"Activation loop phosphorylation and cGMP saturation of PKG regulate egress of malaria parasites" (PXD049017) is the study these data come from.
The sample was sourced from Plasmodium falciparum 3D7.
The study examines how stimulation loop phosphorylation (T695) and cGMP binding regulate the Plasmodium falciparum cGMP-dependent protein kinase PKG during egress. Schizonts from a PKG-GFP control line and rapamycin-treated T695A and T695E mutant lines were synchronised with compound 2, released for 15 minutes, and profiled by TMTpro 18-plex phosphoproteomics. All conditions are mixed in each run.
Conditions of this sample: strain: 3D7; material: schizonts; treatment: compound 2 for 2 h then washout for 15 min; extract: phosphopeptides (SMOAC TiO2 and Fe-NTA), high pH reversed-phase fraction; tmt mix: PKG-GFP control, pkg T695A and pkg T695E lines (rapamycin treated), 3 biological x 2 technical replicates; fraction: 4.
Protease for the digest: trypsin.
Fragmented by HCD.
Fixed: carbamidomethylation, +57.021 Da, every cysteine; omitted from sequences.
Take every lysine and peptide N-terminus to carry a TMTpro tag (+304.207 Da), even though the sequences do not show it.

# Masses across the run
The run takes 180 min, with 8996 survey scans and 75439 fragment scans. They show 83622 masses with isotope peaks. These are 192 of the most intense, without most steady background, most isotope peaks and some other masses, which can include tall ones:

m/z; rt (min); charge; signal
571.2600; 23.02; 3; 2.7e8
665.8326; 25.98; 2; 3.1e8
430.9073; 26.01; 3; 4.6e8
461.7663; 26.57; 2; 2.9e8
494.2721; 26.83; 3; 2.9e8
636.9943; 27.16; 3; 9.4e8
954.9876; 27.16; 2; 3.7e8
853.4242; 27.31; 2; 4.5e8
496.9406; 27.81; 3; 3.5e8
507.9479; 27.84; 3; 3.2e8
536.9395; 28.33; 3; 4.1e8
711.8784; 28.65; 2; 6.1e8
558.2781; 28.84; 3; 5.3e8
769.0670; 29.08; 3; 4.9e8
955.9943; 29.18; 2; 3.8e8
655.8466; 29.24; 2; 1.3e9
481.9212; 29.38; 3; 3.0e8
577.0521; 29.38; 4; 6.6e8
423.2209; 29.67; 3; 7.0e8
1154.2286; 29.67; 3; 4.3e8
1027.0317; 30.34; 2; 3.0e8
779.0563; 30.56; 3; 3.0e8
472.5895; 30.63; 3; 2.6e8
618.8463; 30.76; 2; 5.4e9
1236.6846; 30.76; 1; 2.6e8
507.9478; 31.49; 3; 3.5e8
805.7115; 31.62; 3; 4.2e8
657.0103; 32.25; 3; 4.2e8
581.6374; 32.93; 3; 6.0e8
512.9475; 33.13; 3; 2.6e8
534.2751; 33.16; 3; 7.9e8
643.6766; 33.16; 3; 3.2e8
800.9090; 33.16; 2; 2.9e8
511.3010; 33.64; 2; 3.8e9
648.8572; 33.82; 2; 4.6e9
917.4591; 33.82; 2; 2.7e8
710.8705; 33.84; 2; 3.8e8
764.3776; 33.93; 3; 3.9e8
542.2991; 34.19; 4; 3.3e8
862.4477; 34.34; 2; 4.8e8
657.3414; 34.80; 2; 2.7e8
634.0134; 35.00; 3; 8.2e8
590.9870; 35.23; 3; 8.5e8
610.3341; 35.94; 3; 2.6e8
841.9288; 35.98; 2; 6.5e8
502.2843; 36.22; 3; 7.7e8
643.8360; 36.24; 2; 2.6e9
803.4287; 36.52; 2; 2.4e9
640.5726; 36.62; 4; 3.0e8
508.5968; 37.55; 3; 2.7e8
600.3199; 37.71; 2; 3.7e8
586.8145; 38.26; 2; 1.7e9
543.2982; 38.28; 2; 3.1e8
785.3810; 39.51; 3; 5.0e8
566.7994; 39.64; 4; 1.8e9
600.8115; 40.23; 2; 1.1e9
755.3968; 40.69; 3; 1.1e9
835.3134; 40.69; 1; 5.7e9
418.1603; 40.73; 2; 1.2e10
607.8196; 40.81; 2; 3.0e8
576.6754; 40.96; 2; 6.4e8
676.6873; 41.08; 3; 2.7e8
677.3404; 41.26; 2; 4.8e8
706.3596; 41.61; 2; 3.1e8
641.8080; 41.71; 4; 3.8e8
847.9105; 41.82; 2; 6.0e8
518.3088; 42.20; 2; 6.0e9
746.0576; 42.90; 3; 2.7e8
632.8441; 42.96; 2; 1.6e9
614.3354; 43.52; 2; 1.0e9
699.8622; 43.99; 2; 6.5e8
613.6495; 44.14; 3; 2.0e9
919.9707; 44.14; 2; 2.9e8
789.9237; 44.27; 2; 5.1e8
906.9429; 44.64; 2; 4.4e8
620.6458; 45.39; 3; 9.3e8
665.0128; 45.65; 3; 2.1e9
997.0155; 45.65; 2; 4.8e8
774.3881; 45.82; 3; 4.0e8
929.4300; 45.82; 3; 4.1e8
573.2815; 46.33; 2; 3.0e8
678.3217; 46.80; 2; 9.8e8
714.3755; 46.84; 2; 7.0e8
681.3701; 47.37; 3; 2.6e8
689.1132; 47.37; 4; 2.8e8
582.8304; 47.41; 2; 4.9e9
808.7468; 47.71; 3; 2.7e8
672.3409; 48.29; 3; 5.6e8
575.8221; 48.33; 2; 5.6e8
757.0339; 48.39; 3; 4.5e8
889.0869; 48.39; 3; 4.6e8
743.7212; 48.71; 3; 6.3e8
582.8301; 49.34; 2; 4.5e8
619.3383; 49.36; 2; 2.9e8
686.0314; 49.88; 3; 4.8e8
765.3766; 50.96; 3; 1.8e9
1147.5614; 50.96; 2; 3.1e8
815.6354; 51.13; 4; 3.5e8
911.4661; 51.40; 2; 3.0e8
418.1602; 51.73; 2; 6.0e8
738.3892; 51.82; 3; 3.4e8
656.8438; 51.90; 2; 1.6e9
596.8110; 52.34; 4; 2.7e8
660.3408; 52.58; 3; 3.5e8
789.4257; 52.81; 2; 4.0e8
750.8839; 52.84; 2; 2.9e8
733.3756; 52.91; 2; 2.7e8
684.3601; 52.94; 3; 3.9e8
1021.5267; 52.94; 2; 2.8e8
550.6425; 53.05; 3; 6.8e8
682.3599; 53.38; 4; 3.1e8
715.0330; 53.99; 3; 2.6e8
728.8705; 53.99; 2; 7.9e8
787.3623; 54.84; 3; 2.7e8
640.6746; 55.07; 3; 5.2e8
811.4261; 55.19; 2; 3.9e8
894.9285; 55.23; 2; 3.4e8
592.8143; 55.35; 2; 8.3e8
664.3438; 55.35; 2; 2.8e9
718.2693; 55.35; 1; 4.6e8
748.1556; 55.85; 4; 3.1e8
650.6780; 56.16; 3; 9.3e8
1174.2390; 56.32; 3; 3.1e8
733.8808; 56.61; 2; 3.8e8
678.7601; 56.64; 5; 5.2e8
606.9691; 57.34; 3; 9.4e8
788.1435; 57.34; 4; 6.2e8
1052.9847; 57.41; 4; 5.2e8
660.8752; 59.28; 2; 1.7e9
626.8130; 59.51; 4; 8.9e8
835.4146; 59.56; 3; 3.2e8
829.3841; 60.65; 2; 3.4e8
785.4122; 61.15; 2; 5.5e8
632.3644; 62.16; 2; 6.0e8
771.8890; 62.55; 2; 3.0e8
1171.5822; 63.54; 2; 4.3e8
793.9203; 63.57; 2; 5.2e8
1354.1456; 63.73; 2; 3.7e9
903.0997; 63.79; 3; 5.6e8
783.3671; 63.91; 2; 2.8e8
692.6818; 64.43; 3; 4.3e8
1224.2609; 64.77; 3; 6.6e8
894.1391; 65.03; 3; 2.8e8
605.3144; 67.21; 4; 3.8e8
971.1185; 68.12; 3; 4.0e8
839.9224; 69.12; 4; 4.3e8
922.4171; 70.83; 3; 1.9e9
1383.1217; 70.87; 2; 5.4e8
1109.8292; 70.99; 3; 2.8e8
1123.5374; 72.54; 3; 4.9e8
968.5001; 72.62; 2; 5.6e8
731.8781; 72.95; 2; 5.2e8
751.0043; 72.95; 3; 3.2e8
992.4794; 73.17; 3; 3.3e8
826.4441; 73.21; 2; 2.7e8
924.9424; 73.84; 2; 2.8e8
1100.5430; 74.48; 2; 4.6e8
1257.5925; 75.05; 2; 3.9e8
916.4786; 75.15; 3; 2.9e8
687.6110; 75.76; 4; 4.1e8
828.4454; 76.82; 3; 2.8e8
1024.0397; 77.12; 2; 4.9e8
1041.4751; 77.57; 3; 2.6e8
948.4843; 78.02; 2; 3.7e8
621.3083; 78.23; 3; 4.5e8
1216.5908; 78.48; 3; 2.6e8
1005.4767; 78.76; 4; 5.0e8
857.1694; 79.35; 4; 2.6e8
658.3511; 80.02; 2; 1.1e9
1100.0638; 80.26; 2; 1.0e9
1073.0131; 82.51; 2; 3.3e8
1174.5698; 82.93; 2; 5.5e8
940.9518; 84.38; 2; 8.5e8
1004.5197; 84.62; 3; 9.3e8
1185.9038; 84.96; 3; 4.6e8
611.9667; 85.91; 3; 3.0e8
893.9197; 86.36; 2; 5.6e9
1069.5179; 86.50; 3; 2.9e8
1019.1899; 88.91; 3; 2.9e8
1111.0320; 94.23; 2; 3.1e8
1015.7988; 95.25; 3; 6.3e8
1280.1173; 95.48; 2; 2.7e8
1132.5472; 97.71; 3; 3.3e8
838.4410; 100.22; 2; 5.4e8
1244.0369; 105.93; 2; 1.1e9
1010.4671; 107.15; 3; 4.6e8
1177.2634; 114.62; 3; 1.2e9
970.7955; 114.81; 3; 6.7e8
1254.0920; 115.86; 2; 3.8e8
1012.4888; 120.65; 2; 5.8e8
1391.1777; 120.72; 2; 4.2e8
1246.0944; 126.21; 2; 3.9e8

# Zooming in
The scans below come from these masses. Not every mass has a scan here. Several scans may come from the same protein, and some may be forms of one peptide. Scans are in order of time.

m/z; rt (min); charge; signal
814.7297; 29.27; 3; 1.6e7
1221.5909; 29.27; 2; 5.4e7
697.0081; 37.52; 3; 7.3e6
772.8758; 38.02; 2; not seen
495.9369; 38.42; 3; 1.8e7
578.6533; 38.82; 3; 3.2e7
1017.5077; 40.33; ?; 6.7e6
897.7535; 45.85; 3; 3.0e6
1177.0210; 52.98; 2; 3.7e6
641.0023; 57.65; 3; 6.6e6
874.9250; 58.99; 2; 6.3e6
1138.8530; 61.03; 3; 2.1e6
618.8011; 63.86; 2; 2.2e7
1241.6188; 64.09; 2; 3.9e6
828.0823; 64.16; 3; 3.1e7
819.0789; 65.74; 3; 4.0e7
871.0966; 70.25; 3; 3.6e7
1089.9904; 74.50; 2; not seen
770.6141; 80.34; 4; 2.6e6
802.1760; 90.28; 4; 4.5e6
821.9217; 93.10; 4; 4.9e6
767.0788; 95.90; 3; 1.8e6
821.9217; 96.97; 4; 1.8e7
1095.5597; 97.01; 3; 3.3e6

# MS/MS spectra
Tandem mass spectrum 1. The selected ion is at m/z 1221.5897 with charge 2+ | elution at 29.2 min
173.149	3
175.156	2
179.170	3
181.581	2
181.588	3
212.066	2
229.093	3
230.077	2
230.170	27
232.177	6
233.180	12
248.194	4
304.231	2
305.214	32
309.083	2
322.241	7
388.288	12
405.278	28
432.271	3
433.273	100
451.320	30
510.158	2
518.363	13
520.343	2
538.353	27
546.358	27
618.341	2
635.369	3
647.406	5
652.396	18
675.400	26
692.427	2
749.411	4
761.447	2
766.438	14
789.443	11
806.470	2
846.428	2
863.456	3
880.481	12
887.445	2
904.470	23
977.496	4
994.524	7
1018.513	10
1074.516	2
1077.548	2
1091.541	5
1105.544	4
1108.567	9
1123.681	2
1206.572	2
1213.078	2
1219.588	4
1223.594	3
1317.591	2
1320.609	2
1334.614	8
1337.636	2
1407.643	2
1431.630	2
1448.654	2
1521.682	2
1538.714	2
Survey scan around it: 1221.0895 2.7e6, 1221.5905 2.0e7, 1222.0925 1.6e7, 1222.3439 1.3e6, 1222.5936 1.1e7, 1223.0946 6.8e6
Peptide call: QIENDNSNDNNNNNSK (99%)
Protein: Telomere repeat-binding zinc finger protein (PF3D7_1209300, Q7KQK4)
Labelled peaks: internal NN 229.093, internal ND 230.077, tag ion 305.214, a1 405.278, b1 433.273, y1 451.320, a2 518.363, y2-H2O 520.343, y2 538.353, b2 546.358, y3-NH3 635.369, a3 647.406, y3 652.396, b3 675.400, y4-NH3 749.411, a4 761.447, y4 766.438, b4 789.443, y5-NH3 863.456, y5 880.481, b5-NH3 887.445, b5 904.470, y6-NH3 977.496, y6 994.524, b6 1018.513, a7 1077.548, y7-NH3 1091.541, b7 1105.544, y7 1108.567, y8-NH3 1206.572, precursor-NH3^2+ 1213.078, b8 1219.588, y8 1223.594, b9-NH3 1317.591, y9-NH3 1320.609, b9 1334.614, y9 1337.636, y10-NH3 1407.643, b10-NH3 1431.630, b10 1448.654, y11-NH3 1521.682, y11 1538.714

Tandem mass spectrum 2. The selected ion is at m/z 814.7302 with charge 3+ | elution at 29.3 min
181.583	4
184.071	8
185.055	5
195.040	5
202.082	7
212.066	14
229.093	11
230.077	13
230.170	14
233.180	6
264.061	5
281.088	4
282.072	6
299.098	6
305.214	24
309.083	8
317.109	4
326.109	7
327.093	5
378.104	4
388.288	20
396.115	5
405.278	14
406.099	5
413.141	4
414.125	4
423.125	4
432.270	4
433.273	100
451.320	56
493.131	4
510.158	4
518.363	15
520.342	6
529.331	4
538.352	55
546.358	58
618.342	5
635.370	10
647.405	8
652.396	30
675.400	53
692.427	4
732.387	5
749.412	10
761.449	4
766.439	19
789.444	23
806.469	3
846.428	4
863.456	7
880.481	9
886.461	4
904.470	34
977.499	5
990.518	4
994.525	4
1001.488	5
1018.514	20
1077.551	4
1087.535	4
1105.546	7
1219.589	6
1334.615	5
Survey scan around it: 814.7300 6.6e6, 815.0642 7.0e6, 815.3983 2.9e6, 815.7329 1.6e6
The same neutral mass as scan 1, in a different charge state and at about the same time. Shared peaks include that scan's b8, b9, y1, y2, y3, y4, y5 and y6.
Peptide call: QIENDNSNDNNNNNSK (99%)
Protein: Telomere repeat-binding zinc finger protein (PF3D7_1209300, Q7KQK4)
Labelled peaks: internal NS-H2O 184.071, internal NS 202.082, internal NN 229.093, internal ND 230.077, internal DNS-H2O 299.098, tag ion 305.214, internal DNS 317.109, a1 405.278, b1 433.273, y1 451.320, a2 518.363, y2-H2O 520.342, b2-NH3 529.331, y2 538.352, b2 546.358, y3-NH3 635.370, a3 647.405, y3 652.396, b3 675.400, y4-NH3 749.412, a4 761.449, y4 766.439, b4 789.444, y5-NH3 863.456, y5 880.481, b5-H2O 886.461, b5 904.470, y6-NH3 977.499, a6 990.518, y6 994.525, b6-NH3 1001.488, b6 1018.514, a7 1077.551, b7-H2O 1087.535, b7 1105.546, b8 1219.589, b9 1334.615

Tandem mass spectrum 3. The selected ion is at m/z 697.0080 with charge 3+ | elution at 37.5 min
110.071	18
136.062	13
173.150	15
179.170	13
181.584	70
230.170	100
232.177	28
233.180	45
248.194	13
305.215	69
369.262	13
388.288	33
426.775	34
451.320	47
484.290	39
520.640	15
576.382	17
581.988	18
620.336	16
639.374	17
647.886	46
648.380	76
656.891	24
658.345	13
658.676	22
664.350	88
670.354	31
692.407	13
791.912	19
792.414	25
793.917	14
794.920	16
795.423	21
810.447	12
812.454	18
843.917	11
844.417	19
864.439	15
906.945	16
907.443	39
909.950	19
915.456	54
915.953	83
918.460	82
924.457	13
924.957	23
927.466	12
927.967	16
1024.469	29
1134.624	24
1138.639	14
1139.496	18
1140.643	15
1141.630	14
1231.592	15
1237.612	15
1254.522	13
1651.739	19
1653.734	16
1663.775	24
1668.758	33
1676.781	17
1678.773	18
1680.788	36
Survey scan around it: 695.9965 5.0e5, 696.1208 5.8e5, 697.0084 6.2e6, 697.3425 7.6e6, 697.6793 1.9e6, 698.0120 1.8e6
Peptide call: none found

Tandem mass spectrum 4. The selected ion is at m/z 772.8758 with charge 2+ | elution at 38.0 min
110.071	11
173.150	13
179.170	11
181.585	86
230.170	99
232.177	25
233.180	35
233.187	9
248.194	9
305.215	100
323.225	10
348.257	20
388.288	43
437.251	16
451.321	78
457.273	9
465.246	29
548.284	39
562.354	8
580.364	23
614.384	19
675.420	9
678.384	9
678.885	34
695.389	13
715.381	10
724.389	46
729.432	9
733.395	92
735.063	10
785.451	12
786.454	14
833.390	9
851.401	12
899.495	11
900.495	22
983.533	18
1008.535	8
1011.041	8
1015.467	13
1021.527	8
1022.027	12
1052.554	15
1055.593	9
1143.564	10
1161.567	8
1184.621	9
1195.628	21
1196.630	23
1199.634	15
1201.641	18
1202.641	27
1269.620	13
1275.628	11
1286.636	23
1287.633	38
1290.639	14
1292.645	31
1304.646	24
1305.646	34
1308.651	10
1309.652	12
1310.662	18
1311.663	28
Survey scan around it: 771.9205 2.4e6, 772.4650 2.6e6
Peptide call: CT[Phospho]NGNYK (90%)
Protein: Telomere repeat-binding zinc finger protein (PF3D7_1209300, Q7KQK4)
Labelled peaks: tag ion 305.215, a1 437.251, y1 451.321, b1 465.246, b2-H3PO4 548.284, y2 614.384, y4 785.451, b5-H3PO4 833.390, y5 899.495

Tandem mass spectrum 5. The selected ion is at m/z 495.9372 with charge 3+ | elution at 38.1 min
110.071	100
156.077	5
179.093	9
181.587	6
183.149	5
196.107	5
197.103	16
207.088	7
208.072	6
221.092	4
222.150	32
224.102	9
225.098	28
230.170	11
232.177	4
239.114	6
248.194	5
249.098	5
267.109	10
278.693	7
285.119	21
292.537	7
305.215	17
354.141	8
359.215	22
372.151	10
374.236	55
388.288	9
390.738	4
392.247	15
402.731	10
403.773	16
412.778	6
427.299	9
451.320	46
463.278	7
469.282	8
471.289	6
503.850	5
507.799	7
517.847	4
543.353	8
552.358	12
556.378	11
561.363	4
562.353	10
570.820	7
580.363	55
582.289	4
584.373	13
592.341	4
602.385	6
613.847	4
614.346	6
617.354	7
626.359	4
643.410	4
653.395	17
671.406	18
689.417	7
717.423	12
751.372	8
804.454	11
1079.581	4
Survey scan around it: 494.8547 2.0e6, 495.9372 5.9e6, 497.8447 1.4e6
Peptide call: S[Phospho]PLSHEK (99%)
Protein: Telomere repeat-binding zinc finger protein (PF3D7_1209300, Q7KQK4)
Labelled peaks: imm. H 110.071, internal SH-CO 197.103, internal SH-H2O 207.088, internal SH 225.098, internal HE-CO 239.114, internal HE-H2O 249.098, internal HE 267.109, tag ion 305.215, internal SHE 354.141, y3^2+ 359.215, y4^2+ 402.731, y1 451.320, precursor-H3PO4^3+ 463.278, b2-H3PO4 471.289, y6^2+ 507.799, y2-H2O 562.353, y2 580.363, b3-H3PO4 584.373, b4-H3PO4 671.406, y3 717.423, b4-H2O 751.372, y4 804.454

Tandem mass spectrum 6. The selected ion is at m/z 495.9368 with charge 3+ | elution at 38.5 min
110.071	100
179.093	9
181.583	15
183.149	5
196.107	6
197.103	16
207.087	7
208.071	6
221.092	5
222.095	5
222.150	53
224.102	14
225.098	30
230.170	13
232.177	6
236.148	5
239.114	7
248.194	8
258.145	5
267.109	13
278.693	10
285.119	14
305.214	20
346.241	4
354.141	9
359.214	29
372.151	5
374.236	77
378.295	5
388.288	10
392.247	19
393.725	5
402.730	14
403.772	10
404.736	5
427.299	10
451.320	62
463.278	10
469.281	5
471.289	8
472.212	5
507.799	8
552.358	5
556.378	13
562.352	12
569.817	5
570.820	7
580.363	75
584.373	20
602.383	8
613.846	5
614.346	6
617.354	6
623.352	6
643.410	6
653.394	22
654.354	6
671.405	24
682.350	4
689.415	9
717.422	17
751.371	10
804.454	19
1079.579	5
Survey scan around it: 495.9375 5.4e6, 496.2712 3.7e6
Same precursor as scan 5 and at about the same time. Recurring here: that scan's y1, y2, y3, y3^2+, y4, y4^2+ and y6^2+.
Peptide call: S[Phospho]PLSHEK (99%)
Protein: Telomere repeat-binding zinc finger protein (PF3D7_1209300, Q7KQK4)
Labelled peaks: imm. H 110.071, internal SH-CO 197.103, internal SH-H2O 207.087, internal SH 225.098, internal HE-CO 239.114, internal HE 267.109, tag ion 305.214, internal SHE 354.141, y3^2+ 359.214, y4-H2O^2+ 393.725, y4^2+ 402.730, b5-H3PO4^2+ 404.736, y1 451.320, precursor-H3PO4^3+ 463.278, b2-H3PO4 471.289, b1 472.212, y6^2+ 507.799, y2-H2O 562.352, y2 580.363, b3-H3PO4 584.373, a3 654.354, b4-H3PO4 671.405, b3 682.350, y3 717.422, b4-H2O 751.371, y4 804.454

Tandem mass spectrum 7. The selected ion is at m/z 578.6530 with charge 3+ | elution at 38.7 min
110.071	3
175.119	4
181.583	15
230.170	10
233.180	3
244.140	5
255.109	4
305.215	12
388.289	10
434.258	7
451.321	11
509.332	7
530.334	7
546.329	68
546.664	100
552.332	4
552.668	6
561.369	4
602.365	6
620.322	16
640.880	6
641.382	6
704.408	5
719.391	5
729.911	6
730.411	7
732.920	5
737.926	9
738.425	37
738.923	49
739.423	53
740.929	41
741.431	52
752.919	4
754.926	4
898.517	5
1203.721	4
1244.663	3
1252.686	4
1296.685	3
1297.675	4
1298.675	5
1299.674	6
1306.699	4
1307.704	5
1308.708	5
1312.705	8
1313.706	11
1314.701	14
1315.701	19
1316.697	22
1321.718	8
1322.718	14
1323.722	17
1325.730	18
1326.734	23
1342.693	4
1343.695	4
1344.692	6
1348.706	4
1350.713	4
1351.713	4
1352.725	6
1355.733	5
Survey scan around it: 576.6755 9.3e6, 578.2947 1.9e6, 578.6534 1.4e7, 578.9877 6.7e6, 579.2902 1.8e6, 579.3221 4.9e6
Peptide call: EGEVQKIS[Phospho]R (90%)
Protein: Telomere repeat-binding zinc finger protein (PF3D7_1209300, Q7KQK4)
Labelled peaks: y1 175.119, y2-H3PO4 244.140, tag ion 305.215, b1 434.258, b3 620.322, b4 719.391

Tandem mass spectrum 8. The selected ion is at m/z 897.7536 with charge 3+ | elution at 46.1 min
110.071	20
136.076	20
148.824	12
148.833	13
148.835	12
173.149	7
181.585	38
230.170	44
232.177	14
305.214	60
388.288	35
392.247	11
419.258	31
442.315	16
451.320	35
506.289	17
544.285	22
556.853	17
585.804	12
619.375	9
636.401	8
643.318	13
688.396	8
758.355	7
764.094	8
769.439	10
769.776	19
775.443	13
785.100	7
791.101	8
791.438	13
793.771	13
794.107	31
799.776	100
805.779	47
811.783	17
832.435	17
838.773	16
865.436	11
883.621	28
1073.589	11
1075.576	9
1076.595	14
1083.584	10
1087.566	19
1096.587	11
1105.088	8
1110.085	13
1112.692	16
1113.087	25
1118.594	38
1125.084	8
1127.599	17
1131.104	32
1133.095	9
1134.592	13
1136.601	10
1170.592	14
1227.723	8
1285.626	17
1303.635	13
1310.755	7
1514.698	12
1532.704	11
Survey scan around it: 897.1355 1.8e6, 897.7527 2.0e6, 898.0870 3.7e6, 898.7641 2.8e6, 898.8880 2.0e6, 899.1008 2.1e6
Peptide call: YIY[Phospho]NDT[Phospho]DDDNDKK (70%); Y[Phospho]IY[Phospho]NDTDDDNDKK (15%)
Protein: Telomere repeat-binding zinc finger protein (PF3D7_1209300, Q7KQK4)
Labelled peaks (first sequence): imm. Y 136.076, tag ion 305.214, y2^2+ 442.315, y1 451.320, y4^2+ 556.853, y2 883.621, y4 1112.692, y5 1227.723

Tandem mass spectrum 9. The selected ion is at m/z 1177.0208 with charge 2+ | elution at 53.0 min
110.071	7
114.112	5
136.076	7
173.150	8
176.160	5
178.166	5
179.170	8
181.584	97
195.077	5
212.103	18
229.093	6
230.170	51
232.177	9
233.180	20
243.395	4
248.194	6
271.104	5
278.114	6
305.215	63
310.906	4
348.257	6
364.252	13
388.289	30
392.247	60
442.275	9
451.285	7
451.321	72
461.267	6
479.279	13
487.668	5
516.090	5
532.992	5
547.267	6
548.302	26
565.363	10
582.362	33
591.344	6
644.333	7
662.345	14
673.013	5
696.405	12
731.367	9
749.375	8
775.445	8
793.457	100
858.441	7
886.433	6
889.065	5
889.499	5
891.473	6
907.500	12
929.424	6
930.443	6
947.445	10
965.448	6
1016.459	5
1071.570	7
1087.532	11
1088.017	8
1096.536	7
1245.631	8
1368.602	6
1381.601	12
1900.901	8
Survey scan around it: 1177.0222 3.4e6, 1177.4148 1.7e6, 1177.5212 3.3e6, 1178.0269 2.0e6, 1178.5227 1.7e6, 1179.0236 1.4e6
Peptide call: SSS[Phospho]NSM[Oxidation]DSSYNPNMK (55%); SSSNS[Phospho]M[Oxidation]DSSYNPNMK (30%); SSSNSM[Oxidation]DS[Phospho]SYNPNMK (5%)
Protein: AP2 domain transcription factor AP2Tel (PF3D7_0622900, C6KT65)
Labelled peaks (first sequence): imm. Y 136.076, internal NP 212.103, internal YN 278.114, tag ion 305.215, a1 364.252, b1 392.247, a2 451.285, y1 451.321, b2-H2O 461.267, b2 479.279, b3-H3PO4 548.302, y2 582.362, b4-H3PO4 662.345, y3 696.405, b5-H3PO4 749.375, y4-H2O 775.445, y4 793.457, y5 907.500

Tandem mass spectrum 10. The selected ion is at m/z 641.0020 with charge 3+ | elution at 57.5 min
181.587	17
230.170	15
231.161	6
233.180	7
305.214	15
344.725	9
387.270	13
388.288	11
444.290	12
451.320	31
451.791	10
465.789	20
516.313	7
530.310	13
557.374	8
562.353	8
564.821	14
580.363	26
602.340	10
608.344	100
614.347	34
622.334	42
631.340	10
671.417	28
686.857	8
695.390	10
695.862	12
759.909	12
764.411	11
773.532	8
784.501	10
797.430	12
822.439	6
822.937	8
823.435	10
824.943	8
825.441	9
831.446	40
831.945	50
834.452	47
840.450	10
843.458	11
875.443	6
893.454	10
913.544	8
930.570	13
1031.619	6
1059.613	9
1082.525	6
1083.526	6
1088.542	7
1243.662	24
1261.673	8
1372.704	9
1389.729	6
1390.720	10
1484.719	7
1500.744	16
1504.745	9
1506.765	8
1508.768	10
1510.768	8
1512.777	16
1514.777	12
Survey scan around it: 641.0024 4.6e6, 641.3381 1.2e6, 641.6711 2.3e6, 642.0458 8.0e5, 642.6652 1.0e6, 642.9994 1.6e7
Peptide call: RNEILDT[Phospho]DEK (80%); RNIELDT[Phospho]DEK (5%)
Protein: Uncharacterized protein (PF3D7_1013600, Q8IJQ9), if the peptide is right
Labelled peaks (first sequence): b1^2+ 231.161, tag ion 305.214, y1 451.320, b5^2+ 465.789, y2-H2O 562.353, b7-H3PO4^2+ 564.821, y2 580.363, precursor-H3PO4^3+ 608.344, b8-H3PO4^2+ 622.334, b9-H3PO4^2+ 686.857, y3 695.390, y5-H3PO4 893.454, b5-NH3 913.544, b5 930.570, b8-H3PO4 1243.662, b9-H3PO4 1372.704

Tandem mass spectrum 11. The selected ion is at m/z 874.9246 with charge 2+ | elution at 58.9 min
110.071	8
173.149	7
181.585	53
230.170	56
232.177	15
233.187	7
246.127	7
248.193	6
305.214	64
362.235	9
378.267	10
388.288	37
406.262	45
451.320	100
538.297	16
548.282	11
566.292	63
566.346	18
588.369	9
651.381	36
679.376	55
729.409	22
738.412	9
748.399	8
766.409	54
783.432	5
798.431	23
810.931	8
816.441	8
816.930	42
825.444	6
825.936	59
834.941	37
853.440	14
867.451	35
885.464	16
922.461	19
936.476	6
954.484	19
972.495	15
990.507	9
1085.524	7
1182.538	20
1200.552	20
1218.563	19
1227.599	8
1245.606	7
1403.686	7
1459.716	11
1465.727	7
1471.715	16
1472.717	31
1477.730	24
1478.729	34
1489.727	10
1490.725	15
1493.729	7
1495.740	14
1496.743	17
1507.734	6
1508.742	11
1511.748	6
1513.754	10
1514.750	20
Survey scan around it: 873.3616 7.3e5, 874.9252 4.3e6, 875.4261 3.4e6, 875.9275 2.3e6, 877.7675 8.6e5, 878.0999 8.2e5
Peptide call: TCISSS[Phospho]YDK (95%)
Protein: Uncharacterized protein (PF3D7_1013600, Q8IJQ9)
Labelled peaks: tag ion 305.214, a1 378.267, b1 406.262, y1 451.320, a2 538.297, b2-H2O 548.282, b2 566.292, y2 566.346, a3 651.381, b3 679.376, y3 729.409, a4 738.412, b4-H2O 748.399, b4 766.409, y4-H3PO4 798.431, a5 825.444, precursor-H3PO4^2+ 825.936, b5 853.440, y5-H3PO4 885.464, b6-H3PO4 922.461, y6-H3PO4 972.495, b7-H3PO4 1085.524, b8-H3PO4 1200.552, y8-H3PO4 1245.606

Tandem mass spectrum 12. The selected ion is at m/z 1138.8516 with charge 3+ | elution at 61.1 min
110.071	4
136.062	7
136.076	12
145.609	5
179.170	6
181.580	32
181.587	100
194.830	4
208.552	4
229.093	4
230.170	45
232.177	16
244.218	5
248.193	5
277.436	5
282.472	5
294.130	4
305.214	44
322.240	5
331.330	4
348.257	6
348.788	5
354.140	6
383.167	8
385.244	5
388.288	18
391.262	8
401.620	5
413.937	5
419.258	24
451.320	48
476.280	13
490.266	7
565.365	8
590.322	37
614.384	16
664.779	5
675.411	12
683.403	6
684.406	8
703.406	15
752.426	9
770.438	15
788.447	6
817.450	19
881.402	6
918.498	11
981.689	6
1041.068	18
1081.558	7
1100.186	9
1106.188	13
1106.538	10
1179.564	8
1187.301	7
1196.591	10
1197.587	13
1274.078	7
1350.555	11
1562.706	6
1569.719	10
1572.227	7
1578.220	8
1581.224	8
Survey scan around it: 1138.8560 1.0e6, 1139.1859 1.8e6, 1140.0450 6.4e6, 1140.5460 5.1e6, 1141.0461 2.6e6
Peptide call: NGNINTYDAYNERENTQEDSS[Phospho]YK via the M+1 peak (70%); NGNINTYDAYNERENTQEDS[Phospho]SYK via the M+1 peak (20%); NGNINTYDAYNERENT[Phospho]QEDSSYK via the M+1 peak (5%)
Protein: Uncharacterized protein (PF3D7_1013600, Q8IJQ9)
Labelled peaks (first sequence): imm. Y 136.076, tag ion 305.214, a1 391.262, b1 419.258, y1 451.320, b2 476.280, b3 590.322, y2 614.384, a4 675.411, y3-H3PO4 683.403, y3-H3PO4 13C 684.406, b4 703.406, y4-H3PO4 770.438, b5 817.450, b6 918.498, b7 1081.558, b8-NH3 1179.564, b8 1196.591, b8 13C 1197.587

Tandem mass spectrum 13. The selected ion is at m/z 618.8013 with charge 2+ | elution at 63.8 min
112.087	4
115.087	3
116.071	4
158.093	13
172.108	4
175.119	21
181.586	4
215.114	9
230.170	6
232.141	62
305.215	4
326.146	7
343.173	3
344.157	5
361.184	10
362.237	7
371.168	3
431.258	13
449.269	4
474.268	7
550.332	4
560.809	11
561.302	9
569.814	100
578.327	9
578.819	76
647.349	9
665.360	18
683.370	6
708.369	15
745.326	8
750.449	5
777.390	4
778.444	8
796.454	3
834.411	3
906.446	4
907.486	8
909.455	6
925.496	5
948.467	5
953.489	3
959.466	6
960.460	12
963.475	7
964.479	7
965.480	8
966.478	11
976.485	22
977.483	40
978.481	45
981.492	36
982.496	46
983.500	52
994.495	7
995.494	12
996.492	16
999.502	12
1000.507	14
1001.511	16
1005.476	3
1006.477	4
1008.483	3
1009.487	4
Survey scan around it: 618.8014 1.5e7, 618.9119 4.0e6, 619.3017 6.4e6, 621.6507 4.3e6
Peptide call: GS[Phospho]FSIEGR (99%)
Protein: Telomere repeat-binding zinc finger protein (PF3D7_1209300, Q7KQK4)
Labelled peaks: imm. R-NH3 112.087, y1-NH3 158.093, y1 175.119, y2-NH3 215.114, y2 232.141, tag ion 305.215, y3-H2O 343.173, y3-NH3 344.157, y3 361.184, b1 362.237, b2-H3PO4 431.258, y4 474.268, y5 561.302, precursor-H3PO4^2+ 569.814, b3-H3PO4 578.327, b4-H3PO4 665.360, y6 708.369, b4-H2O 745.326, y7-H3PO4 777.390, b5-H3PO4 778.444, b6-H3PO4 907.486

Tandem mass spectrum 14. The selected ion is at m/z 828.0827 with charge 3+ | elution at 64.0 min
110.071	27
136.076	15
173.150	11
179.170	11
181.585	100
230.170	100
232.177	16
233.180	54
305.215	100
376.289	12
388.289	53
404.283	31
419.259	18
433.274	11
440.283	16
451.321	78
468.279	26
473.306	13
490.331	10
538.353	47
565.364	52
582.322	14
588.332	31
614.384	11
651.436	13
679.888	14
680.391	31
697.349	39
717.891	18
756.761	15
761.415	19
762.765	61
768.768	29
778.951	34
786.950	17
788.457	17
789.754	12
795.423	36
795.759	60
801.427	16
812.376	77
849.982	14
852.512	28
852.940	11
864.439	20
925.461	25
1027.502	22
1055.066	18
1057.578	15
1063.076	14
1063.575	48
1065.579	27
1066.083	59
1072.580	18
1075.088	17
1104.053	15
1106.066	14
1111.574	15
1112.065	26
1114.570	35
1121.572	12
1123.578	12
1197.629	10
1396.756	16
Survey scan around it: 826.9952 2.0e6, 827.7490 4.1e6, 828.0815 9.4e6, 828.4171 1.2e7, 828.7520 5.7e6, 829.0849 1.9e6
Peptide call: YNDDIKYS[Phospho]DDNK (99%)
Protein: AP2 domain transcription factor AP2Tel (PF3D7_0622900, C6KT65)
Labelled peaks: imm. Y 136.076, tag ion 305.215, a1 440.283, y1 451.321, b1 468.279, y2 565.364, b2 582.322, y3 680.391, b3 697.349, y8-H3PO4^2+ 786.950, y4 795.423, b4 812.376, b9-H3PO4^2+ 852.940, y5-H3PO4 864.439, b5 925.461, y6-H3PO4 1027.502

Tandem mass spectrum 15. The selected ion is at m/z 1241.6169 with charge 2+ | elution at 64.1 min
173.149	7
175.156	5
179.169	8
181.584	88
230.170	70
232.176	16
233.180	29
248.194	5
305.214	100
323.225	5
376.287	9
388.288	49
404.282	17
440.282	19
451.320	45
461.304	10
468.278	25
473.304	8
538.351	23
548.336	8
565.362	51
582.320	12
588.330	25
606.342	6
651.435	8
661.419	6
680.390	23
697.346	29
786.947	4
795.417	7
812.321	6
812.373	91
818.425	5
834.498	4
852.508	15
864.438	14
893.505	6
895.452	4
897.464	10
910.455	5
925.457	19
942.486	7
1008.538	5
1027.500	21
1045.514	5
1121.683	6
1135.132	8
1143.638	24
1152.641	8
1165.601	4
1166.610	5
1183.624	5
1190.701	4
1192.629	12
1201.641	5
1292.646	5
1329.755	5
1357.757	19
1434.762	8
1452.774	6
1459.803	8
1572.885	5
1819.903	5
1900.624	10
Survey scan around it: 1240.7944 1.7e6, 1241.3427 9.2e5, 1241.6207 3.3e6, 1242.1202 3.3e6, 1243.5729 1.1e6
Same neutral mass as scan 14, in a different charge state and at about the same time. Recurring here: that scan's b2, b3, b4, b5, y1, y2, y3 and y4.
Peptide call: YNDDIKYS[Phospho]DDNK (99%)
Protein: AP2 domain transcription factor AP2Tel (PF3D7_0622900, C6KT65)
Labelled peaks: tag ion 305.214, a1 440.282, y1 451.320, b1 468.278, y2-NH3 548.336, y2 565.362, b2 582.320, internal DIK 661.419, y3 680.390, b3 697.346, y8-H3PO4^2+ 786.947, y4 795.417, b4 812.373, y5-H3PO4 864.438, a5 897.464, b10-H3PO4^2+ 910.455, b5 925.457, y6-H3PO4 1027.500, precursor-H3PO4^2+ 1192.629, b6 1357.757, y7-H3PO4 1459.803, y8-H3PO4 1572.885, b10-H3PO4 1819.903

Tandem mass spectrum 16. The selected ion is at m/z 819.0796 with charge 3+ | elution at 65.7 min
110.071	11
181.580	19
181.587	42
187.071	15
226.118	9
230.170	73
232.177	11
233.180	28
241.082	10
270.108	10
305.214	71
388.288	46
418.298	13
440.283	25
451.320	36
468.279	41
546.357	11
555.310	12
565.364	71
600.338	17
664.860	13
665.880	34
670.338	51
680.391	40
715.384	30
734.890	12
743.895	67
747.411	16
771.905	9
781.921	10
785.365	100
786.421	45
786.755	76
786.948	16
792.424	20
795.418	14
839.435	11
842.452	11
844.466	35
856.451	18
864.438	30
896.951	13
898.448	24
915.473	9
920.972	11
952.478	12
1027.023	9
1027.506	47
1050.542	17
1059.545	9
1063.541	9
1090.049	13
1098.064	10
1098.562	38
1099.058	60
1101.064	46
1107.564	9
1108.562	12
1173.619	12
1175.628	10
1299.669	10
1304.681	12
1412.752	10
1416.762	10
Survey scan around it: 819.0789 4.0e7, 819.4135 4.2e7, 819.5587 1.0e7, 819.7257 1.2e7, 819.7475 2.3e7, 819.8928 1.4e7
Peptide call: YSDDIKYS[Phospho]DDNK (99%)
Protein: AP2 domain transcription factor AP2Tel (PF3D7_0622900, C6KT65)
Labelled peaks: tag ion 305.214, a1 440.283, y1 451.320, b1 468.279, b2 555.310, y2 565.364, b6^2+ 665.880, b3 670.338, y3 680.391, b7^2+ 747.411, b8-H3PO4^2+ 781.921, b4 785.365, precursor-H3PO4^3+ 786.421, precursor-H3PO4^3+ 13C 786.755, y8-H3PO4^2+ 786.948, y4 795.418, b9-H3PO4^2+ 839.435, y9-H3PO4^2+ 844.466, y5-H3PO4 864.438, b10-H3PO4^2+ 896.951, b5 898.448, y6-H3PO4 1027.506

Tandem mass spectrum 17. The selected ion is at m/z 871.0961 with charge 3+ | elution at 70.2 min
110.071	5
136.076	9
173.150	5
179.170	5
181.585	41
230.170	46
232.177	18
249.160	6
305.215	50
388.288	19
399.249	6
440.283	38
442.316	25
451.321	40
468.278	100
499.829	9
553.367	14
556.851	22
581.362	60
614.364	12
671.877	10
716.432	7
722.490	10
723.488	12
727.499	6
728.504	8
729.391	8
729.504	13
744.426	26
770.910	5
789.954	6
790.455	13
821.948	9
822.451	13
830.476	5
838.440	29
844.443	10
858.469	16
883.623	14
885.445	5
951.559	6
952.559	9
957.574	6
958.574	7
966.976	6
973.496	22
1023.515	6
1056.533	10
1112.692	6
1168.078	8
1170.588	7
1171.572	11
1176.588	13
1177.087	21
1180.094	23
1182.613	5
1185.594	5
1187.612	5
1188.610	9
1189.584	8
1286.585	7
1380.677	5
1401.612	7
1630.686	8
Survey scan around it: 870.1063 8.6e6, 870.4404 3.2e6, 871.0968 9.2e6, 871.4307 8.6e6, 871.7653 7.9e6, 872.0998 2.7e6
Peptide call: YIYNDT[Phospho]DDDNDKK (99%)
Protein: Telomere repeat-binding zinc finger protein (PF3D7_1209300, Q7KQK4)
Labelled peaks: imm. Y 136.076, tag ion 305.215, a1 440.283, y2^2+ 442.316, y1 451.321, b1 468.278, y3^2+ 499.829, a2 553.367, y4^2+ 556.851, b2 581.362, y5^2+ 614.364, y6^2+ 671.877, a3 716.432, y7^2+ 729.391, b3 744.426, y8-H3PO4^2+ 770.910, a4 830.476, precursor-H3PO4^3+ 838.440, b4 858.469, y2 883.623, y10-H3PO4^2+ 885.445, y11-H3PO4^2+ 966.976, b5 973.496, y12-H3PO4^2+ 1023.515, b6-H3PO4 1056.533, y4 1112.692, b8-H3PO4 1286.585, b9-H3PO4 1401.612, b11-H3PO4 1630.686

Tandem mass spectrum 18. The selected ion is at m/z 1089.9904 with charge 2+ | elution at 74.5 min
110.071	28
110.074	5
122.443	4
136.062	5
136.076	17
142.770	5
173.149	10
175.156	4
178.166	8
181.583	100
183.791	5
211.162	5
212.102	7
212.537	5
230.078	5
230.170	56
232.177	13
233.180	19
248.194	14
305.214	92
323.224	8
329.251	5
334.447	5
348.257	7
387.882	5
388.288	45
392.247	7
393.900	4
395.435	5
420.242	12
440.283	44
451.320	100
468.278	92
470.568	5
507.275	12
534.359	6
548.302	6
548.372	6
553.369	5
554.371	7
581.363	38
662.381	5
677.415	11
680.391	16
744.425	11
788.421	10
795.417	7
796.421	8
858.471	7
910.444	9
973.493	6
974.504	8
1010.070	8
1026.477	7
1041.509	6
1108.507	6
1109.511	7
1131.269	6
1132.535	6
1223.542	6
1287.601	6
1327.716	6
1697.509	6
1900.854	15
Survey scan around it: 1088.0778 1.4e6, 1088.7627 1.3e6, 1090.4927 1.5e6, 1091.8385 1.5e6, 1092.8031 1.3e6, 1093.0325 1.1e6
Against scan 17, the neutral mass is about 432.30 Da lighter. Recurring here: that scan's b1, b2, b3, b4, b5 and y1. Moved by the same mass: that scan's y4 to 680.391 (y3 here).
Peptide call: YIYNDT[Phospho]DDDNDK (99%)
Protein: Telomere repeat-binding zinc finger protein (PF3D7_1209300, Q7KQK4)
Labelled peaks: imm. Y 136.076, tag ion 305.214, a1 440.283, y1 451.320, b1 468.278, a2 553.369, b2 581.363, y3-H2O 662.381, y3 680.391, b3 744.425, y4 795.417, y4 13C 796.421, b4 858.471, y5 910.444, b5 973.493, y7-H3PO4 1108.507, y7-H3PO4 13C 1109.511, y8-H3PO4 1223.542

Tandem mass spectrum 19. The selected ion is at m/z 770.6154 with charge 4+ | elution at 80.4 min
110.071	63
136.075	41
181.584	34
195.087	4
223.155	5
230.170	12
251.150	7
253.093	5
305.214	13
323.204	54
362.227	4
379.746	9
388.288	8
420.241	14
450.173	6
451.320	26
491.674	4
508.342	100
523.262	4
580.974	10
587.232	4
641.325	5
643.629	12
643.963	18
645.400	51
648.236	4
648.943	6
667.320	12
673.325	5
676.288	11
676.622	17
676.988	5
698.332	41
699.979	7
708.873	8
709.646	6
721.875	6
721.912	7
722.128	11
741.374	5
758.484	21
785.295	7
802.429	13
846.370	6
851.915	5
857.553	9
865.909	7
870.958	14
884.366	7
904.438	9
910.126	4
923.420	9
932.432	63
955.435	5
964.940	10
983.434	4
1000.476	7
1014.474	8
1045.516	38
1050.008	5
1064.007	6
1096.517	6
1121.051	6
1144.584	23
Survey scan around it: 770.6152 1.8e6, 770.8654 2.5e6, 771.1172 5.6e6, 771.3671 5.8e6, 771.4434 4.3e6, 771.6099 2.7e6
Peptide call: unassigned

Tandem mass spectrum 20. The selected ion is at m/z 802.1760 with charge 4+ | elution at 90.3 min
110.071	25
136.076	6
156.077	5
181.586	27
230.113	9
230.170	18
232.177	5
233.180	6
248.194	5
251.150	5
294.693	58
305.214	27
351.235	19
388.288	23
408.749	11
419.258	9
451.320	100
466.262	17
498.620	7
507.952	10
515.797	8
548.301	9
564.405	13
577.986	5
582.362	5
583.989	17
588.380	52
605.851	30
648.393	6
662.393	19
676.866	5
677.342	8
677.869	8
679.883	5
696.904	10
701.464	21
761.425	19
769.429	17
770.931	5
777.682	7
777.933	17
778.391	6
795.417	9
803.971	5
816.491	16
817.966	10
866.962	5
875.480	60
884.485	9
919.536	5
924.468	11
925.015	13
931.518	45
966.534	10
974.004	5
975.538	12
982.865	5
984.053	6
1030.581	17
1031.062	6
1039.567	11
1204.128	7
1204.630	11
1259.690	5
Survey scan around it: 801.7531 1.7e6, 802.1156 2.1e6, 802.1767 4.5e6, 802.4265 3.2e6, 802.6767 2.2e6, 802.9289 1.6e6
Peptide call: NEETKLS[Phospho]EIDVTQVN[Deamidated]DIHK (90%)
Protein: Telomere repeat-binding zinc finger protein (PF3D7_1209300, Q7KQK4)
Labelled peaks: imm. H 110.071, internal TQ 230.113, internal IH 251.150, y2^2+ 294.693, tag ion 305.214, y3^2+ 351.235, y4^2+ 408.749, b1 419.258, y1 451.320, y5^2+ 466.262, y6^2+ 515.797, b2 548.301, y2 588.380, b5^2+ 605.851, b6^2+ 662.393, b3 677.342, y9^2+ 679.883, b7-H3PO4^2+ 696.904, y3 701.464, b8-H3PO4^2+ 761.425, precursor-H3PO4^4+ 777.682, precursor-H3PO4^4+ 13C 777.933, b4 778.391, y4 816.491, b9-H3PO4^2+ 817.966, b9^2+ 866.962, b10-H3PO4^2+ 875.480, b10^2+ 924.468, b11-H3PO4^2+ 925.015, y5 931.518, b11^2+ 974.004, b12-H3PO4^2+ 975.538, y6 1030.581, b13-H3PO4^2+ 1039.567, b16-H3PO4^2+ 1204.128, b16-H3PO4^2+ 13C 1204.630, y8 1259.690

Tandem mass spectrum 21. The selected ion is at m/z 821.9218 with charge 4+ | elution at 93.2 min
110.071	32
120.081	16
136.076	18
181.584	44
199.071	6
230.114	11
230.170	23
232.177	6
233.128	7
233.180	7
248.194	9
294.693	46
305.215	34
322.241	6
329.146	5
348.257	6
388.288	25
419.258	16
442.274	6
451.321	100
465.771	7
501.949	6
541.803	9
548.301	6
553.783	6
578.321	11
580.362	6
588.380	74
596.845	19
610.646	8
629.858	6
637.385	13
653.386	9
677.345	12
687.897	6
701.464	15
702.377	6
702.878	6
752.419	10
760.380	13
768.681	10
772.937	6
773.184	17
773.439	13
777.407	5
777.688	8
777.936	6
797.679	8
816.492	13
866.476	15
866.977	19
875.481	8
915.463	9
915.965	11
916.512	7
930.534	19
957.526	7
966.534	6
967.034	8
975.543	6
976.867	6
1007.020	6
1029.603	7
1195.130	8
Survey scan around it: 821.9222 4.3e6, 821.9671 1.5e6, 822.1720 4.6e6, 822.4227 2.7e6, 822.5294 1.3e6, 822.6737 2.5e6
Compared with scan 20, this peptide measures about 78.98 Da heavier. The peaks in common include that scan's b1, b2, b3, y1, y2, y2^2+, y3 and y4.
Peptide call: NEET[Phospho]KLS[Phospho]EIDVTQVNDIHK (95%)
Protein: Telomere repeat-binding zinc finger protein (PF3D7_1209300, Q7KQK4)
Labelled peaks: imm. H 110.071, internal TQ 230.114, y2^2+ 294.693, tag ion 305.215, internal VND 329.146, b1 419.258, y1 451.321, y5^2+ 465.771, b2 548.301, y2 588.380, b5-H3PO4^2+ 596.845, y8^2+ 629.858, b6-H3PO4^2+ 653.386, b3 677.345, y3 701.464, b6^2+ 702.377, b6^2+ 13C 702.878, b4-H3PO4 760.380, y4 816.492, b10-H3PO4^2+ 915.463, b10-H3PO4^2+ 13C 915.965, y5 930.534, y6 1029.603

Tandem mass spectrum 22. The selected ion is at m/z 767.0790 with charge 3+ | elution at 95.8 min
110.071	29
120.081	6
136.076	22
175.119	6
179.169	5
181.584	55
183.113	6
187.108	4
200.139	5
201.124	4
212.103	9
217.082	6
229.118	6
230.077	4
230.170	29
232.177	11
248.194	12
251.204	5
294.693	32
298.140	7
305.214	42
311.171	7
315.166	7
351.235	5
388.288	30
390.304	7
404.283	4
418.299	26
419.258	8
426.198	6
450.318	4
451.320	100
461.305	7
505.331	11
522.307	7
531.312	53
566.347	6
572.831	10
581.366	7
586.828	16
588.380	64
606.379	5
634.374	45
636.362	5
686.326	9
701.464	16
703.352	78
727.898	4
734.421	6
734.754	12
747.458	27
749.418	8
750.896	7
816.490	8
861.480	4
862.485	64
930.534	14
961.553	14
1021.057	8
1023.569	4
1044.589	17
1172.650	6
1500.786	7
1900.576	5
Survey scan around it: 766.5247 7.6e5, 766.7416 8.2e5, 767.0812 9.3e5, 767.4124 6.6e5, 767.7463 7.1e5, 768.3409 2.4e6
Against scan 21, the neutral mass is about 985.44 Da lighter. The peaks in common include that scan's y1, y2, y2^2+, y3, y4 and y5.
Peptide call: LSEIDVT[Phospho]QVNDIHK (99%)
Protein: Telomere repeat-binding zinc finger protein (PF3D7_1209300, Q7KQK4)
Labelled peaks: imm. H 110.071, internal ID-CO 201.124, internal SE 217.082, internal ID 229.118, internal ND 230.077, y2^2+ 294.693, tag ion 305.214, y3^2+ 351.235, a1 390.304, b1 418.299, y1 451.320, b2 505.331, y2 588.380, a3 606.379, b3 634.374, y3 701.464, y10-H3PO4^2+ 727.898, precursor-H3PO4^3+ 734.421, precursor-H3PO4^3+ 13C 734.754, b4 747.458, y4 816.490, b5 862.485, y5 930.534, b6 961.553, b7-H3PO4 1044.589, b8-H3PO4 1172.650, b11-H3PO4 1500.786

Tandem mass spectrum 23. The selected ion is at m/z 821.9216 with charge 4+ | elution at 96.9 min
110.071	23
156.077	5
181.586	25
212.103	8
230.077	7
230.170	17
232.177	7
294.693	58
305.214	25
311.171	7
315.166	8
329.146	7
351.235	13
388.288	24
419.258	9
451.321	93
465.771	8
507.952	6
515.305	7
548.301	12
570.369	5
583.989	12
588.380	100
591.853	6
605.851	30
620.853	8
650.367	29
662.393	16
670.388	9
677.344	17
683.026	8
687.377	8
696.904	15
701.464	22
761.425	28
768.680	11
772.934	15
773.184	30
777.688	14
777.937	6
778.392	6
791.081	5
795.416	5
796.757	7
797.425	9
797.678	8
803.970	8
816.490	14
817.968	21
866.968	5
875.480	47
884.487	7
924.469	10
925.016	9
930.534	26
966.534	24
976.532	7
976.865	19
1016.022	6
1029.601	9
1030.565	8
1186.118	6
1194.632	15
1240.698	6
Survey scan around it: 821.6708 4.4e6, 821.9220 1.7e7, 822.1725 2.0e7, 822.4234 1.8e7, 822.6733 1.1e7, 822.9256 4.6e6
Same precursor as scan 21, but 4 min later. A modification may sit on another residue here, which would move the fragments between the two sites. Shared peaks include scan 21's y1, y2, y2^2+, y3, y4, y5, y5^2+ and y6.
Peptide call: NEETKLS[Phospho]EIDVT[Phospho]QVNDIHK (99%)
Protein: Telomere repeat-binding zinc finger protein (PF3D7_1209300, Q7KQK4)
Labelled peaks: imm. H 110.071, internal ND 230.077, y2^2+ 294.693, tag ion 305.214, internal VND 329.146, y3^2+ 351.235, b1 419.258, y1 451.321, y5^2+ 465.771, y6^2+ 515.305, b2 548.301, y2-H2O 570.369, y2 588.380, b5^2+ 605.851, y8-H3PO4^2+ 620.853, b6^2+ 662.393, y9-H3PO4^2+ 670.388, b3 677.344, b7-H3PO4^2+ 696.904, y3 701.464, b8-H3PO4^2+ 761.425, b4 778.392, precursor-H3PO4^4+ 797.425, precursor-H3PO4^4+ 13C 797.678, y4 816.490, b9-H3PO4^2+ 817.968, b10-H3PO4^2+ 875.480, b10^2+ 924.469, b11-H3PO4^2+ 925.016, y5 930.534, y6 1029.601, b15-H3PO4^2+ 1186.118, y8-H3PO4 1240.698

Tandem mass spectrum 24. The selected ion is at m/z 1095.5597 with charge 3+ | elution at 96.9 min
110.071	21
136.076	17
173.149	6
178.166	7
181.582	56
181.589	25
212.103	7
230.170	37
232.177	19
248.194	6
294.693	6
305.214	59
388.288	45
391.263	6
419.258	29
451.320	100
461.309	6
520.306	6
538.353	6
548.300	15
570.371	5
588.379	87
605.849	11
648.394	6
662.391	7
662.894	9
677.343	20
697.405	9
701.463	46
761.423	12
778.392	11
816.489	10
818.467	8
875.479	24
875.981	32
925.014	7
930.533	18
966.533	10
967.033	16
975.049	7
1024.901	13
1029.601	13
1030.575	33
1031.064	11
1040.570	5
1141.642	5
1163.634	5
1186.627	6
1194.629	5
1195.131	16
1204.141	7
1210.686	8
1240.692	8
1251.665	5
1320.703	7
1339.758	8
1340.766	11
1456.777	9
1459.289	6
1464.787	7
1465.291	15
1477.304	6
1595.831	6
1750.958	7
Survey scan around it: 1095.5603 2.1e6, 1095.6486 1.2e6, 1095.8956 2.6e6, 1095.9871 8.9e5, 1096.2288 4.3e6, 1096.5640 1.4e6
The same neutral mass as scan 23, in a different charge state and at about the same time. The peaks in common include scan 23's b6^2+, y1, y2, y2^2+, y3, y4, y5 and y6.
Peptide call: NEETKLS[Phospho]EIDVT[Phospho]QVNDIHK (99%)
Protein: Telomere repeat-binding zinc finger protein (PF3D7_1209300, Q7KQK4)
Labelled peaks: imm. H 110.071, y2^2+ 294.693, tag ion 305.214, a1 391.263, b1 419.258, y1 451.320, a2 520.306, b2 548.300, y2-H2O 570.371, y2 588.379, b5^2+ 605.849, b6^2+ 662.391, b6^2+ 13C 662.894, b3 677.343, y3 701.463, b8-H3PO4^2+ 761.423, b4 778.392, y4 816.489, b10-H3PO4^2+ 875.479, b10-H3PO4^2+ 13C 875.981, b11-H3PO4^2+ 925.014, y5 930.533, y6 1029.601, b5 1210.686, y8-H3PO4 1240.692, y9-H3PO4 1339.758, y9-H3PO4 13C 1340.766

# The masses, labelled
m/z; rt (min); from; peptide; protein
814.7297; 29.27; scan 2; QIENDNSNDNNNNNSK; Telomere repeat-binding zinc finger protein (Q7KQK4)
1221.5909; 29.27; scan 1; QIENDNSNDNNNNNSK; Telomere repeat-binding zinc finger protein (Q7KQK4)
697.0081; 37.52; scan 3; unknown; -
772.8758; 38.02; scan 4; CT[Phospho]NGNYK; Telomere repeat-binding zinc finger protein (Q7KQK4)
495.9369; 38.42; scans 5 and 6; S[Phospho]PLSHEK; Telomere repeat-binding zinc finger protein (Q7KQK4)
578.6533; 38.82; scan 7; EGEVQKIS[Phospho]R; Telomere repeat-binding zinc finger protein (Q7KQK4)
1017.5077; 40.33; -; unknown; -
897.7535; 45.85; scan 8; YIY[Phospho]NDT[Phospho]DDDNDKK (site uncertain); Telomere repeat-binding zinc finger protein (Q7KQK4)
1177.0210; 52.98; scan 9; SSS[Phospho]NSM[Oxidation]DSSYNPNMK (site uncertain); AP2 domain transcription factor AP2Tel (C6KT65)
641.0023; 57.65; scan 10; RNEILDT[Phospho]DEK (uncertain); Uncharacterized protein (Q8IJQ9), if the peptide is right
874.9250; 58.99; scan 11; TCISSS[Phospho]YDK; Uncharacterized protein (Q8IJQ9)
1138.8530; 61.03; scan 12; NGNINTYDAYNERENTQEDSS[Phospho]YK via the M+1 peak (site uncertain); Uncharacterized protein (Q8IJQ9)
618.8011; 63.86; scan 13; GS[Phospho]FSIEGR; Telomere repeat-binding zinc finger protein (Q7KQK4)
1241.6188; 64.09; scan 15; YNDDIKYS[Phospho]DDNK; AP2 domain transcription factor AP2Tel (C6KT65)
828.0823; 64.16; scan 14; YNDDIKYS[Phospho]DDNK; AP2 domain transcription factor AP2Tel (C6KT65)
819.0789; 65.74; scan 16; YSDDIKYS[Phospho]DDNK; AP2 domain transcription factor AP2Tel (C6KT65)
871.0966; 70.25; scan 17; YIYNDT[Phospho]DDDNDKK; Telomere repeat-binding zinc finger protein (Q7KQK4)
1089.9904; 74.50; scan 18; YIYNDT[Phospho]DDDNDK; Telomere repeat-binding zinc finger protein (Q7KQK4)
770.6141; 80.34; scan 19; unknown; -
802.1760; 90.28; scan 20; NEETKLS[Phospho]EIDVTQVN[Deamidated]DIHK; Telomere repeat-binding zinc finger protein (Q7KQK4)
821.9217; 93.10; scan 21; NEET[Phospho]KLS[Phospho]EIDVTQVNDIHK; Telomere repeat-binding zinc finger protein (Q7KQK4)
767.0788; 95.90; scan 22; LSEIDVT[Phospho]QVNDIHK; Telomere repeat-binding zinc finger protein (Q7KQK4)
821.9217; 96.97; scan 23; NEETKLS[Phospho]EIDVT[Phospho]QVNDIHK; Telomere repeat-binding zinc finger protein (Q7KQK4)
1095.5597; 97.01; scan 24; NEETKLS[Phospho]EIDVT[Phospho]QVNDIHK; Telomere repeat-binding zinc finger protein (Q7KQK4)

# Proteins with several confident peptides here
- Scans 1, 2, 4, 5, 6, 7, 8, 13, 17, 18, 20, 21, 22, 23 and 24: 9 peptides of Telomere repeat-binding zinc finger protein (PF3D7_1209300, Q7KQK4). These scans cover residues 254-266, 448-461, 954-972, 1163-1178, 1219-1227 and 1229-1236 of its 1461 residues.
- Scans 9, 14, 15 and 16: 3 peptides of AP2 domain transcription factor AP2Tel (PF3D7_0622900, C6KT65). These scans cover residues 1027-1038, 1051-1062 and 1666-1680 of its 1989 residues.
- Scans 11 and 12: 2 peptides of Uncharacterized protein (PF3D7_1013600, Q8IJQ9). These scans cover residues 225-247 and 279-287 of its 2238 residues. Scan 10 may belong here too.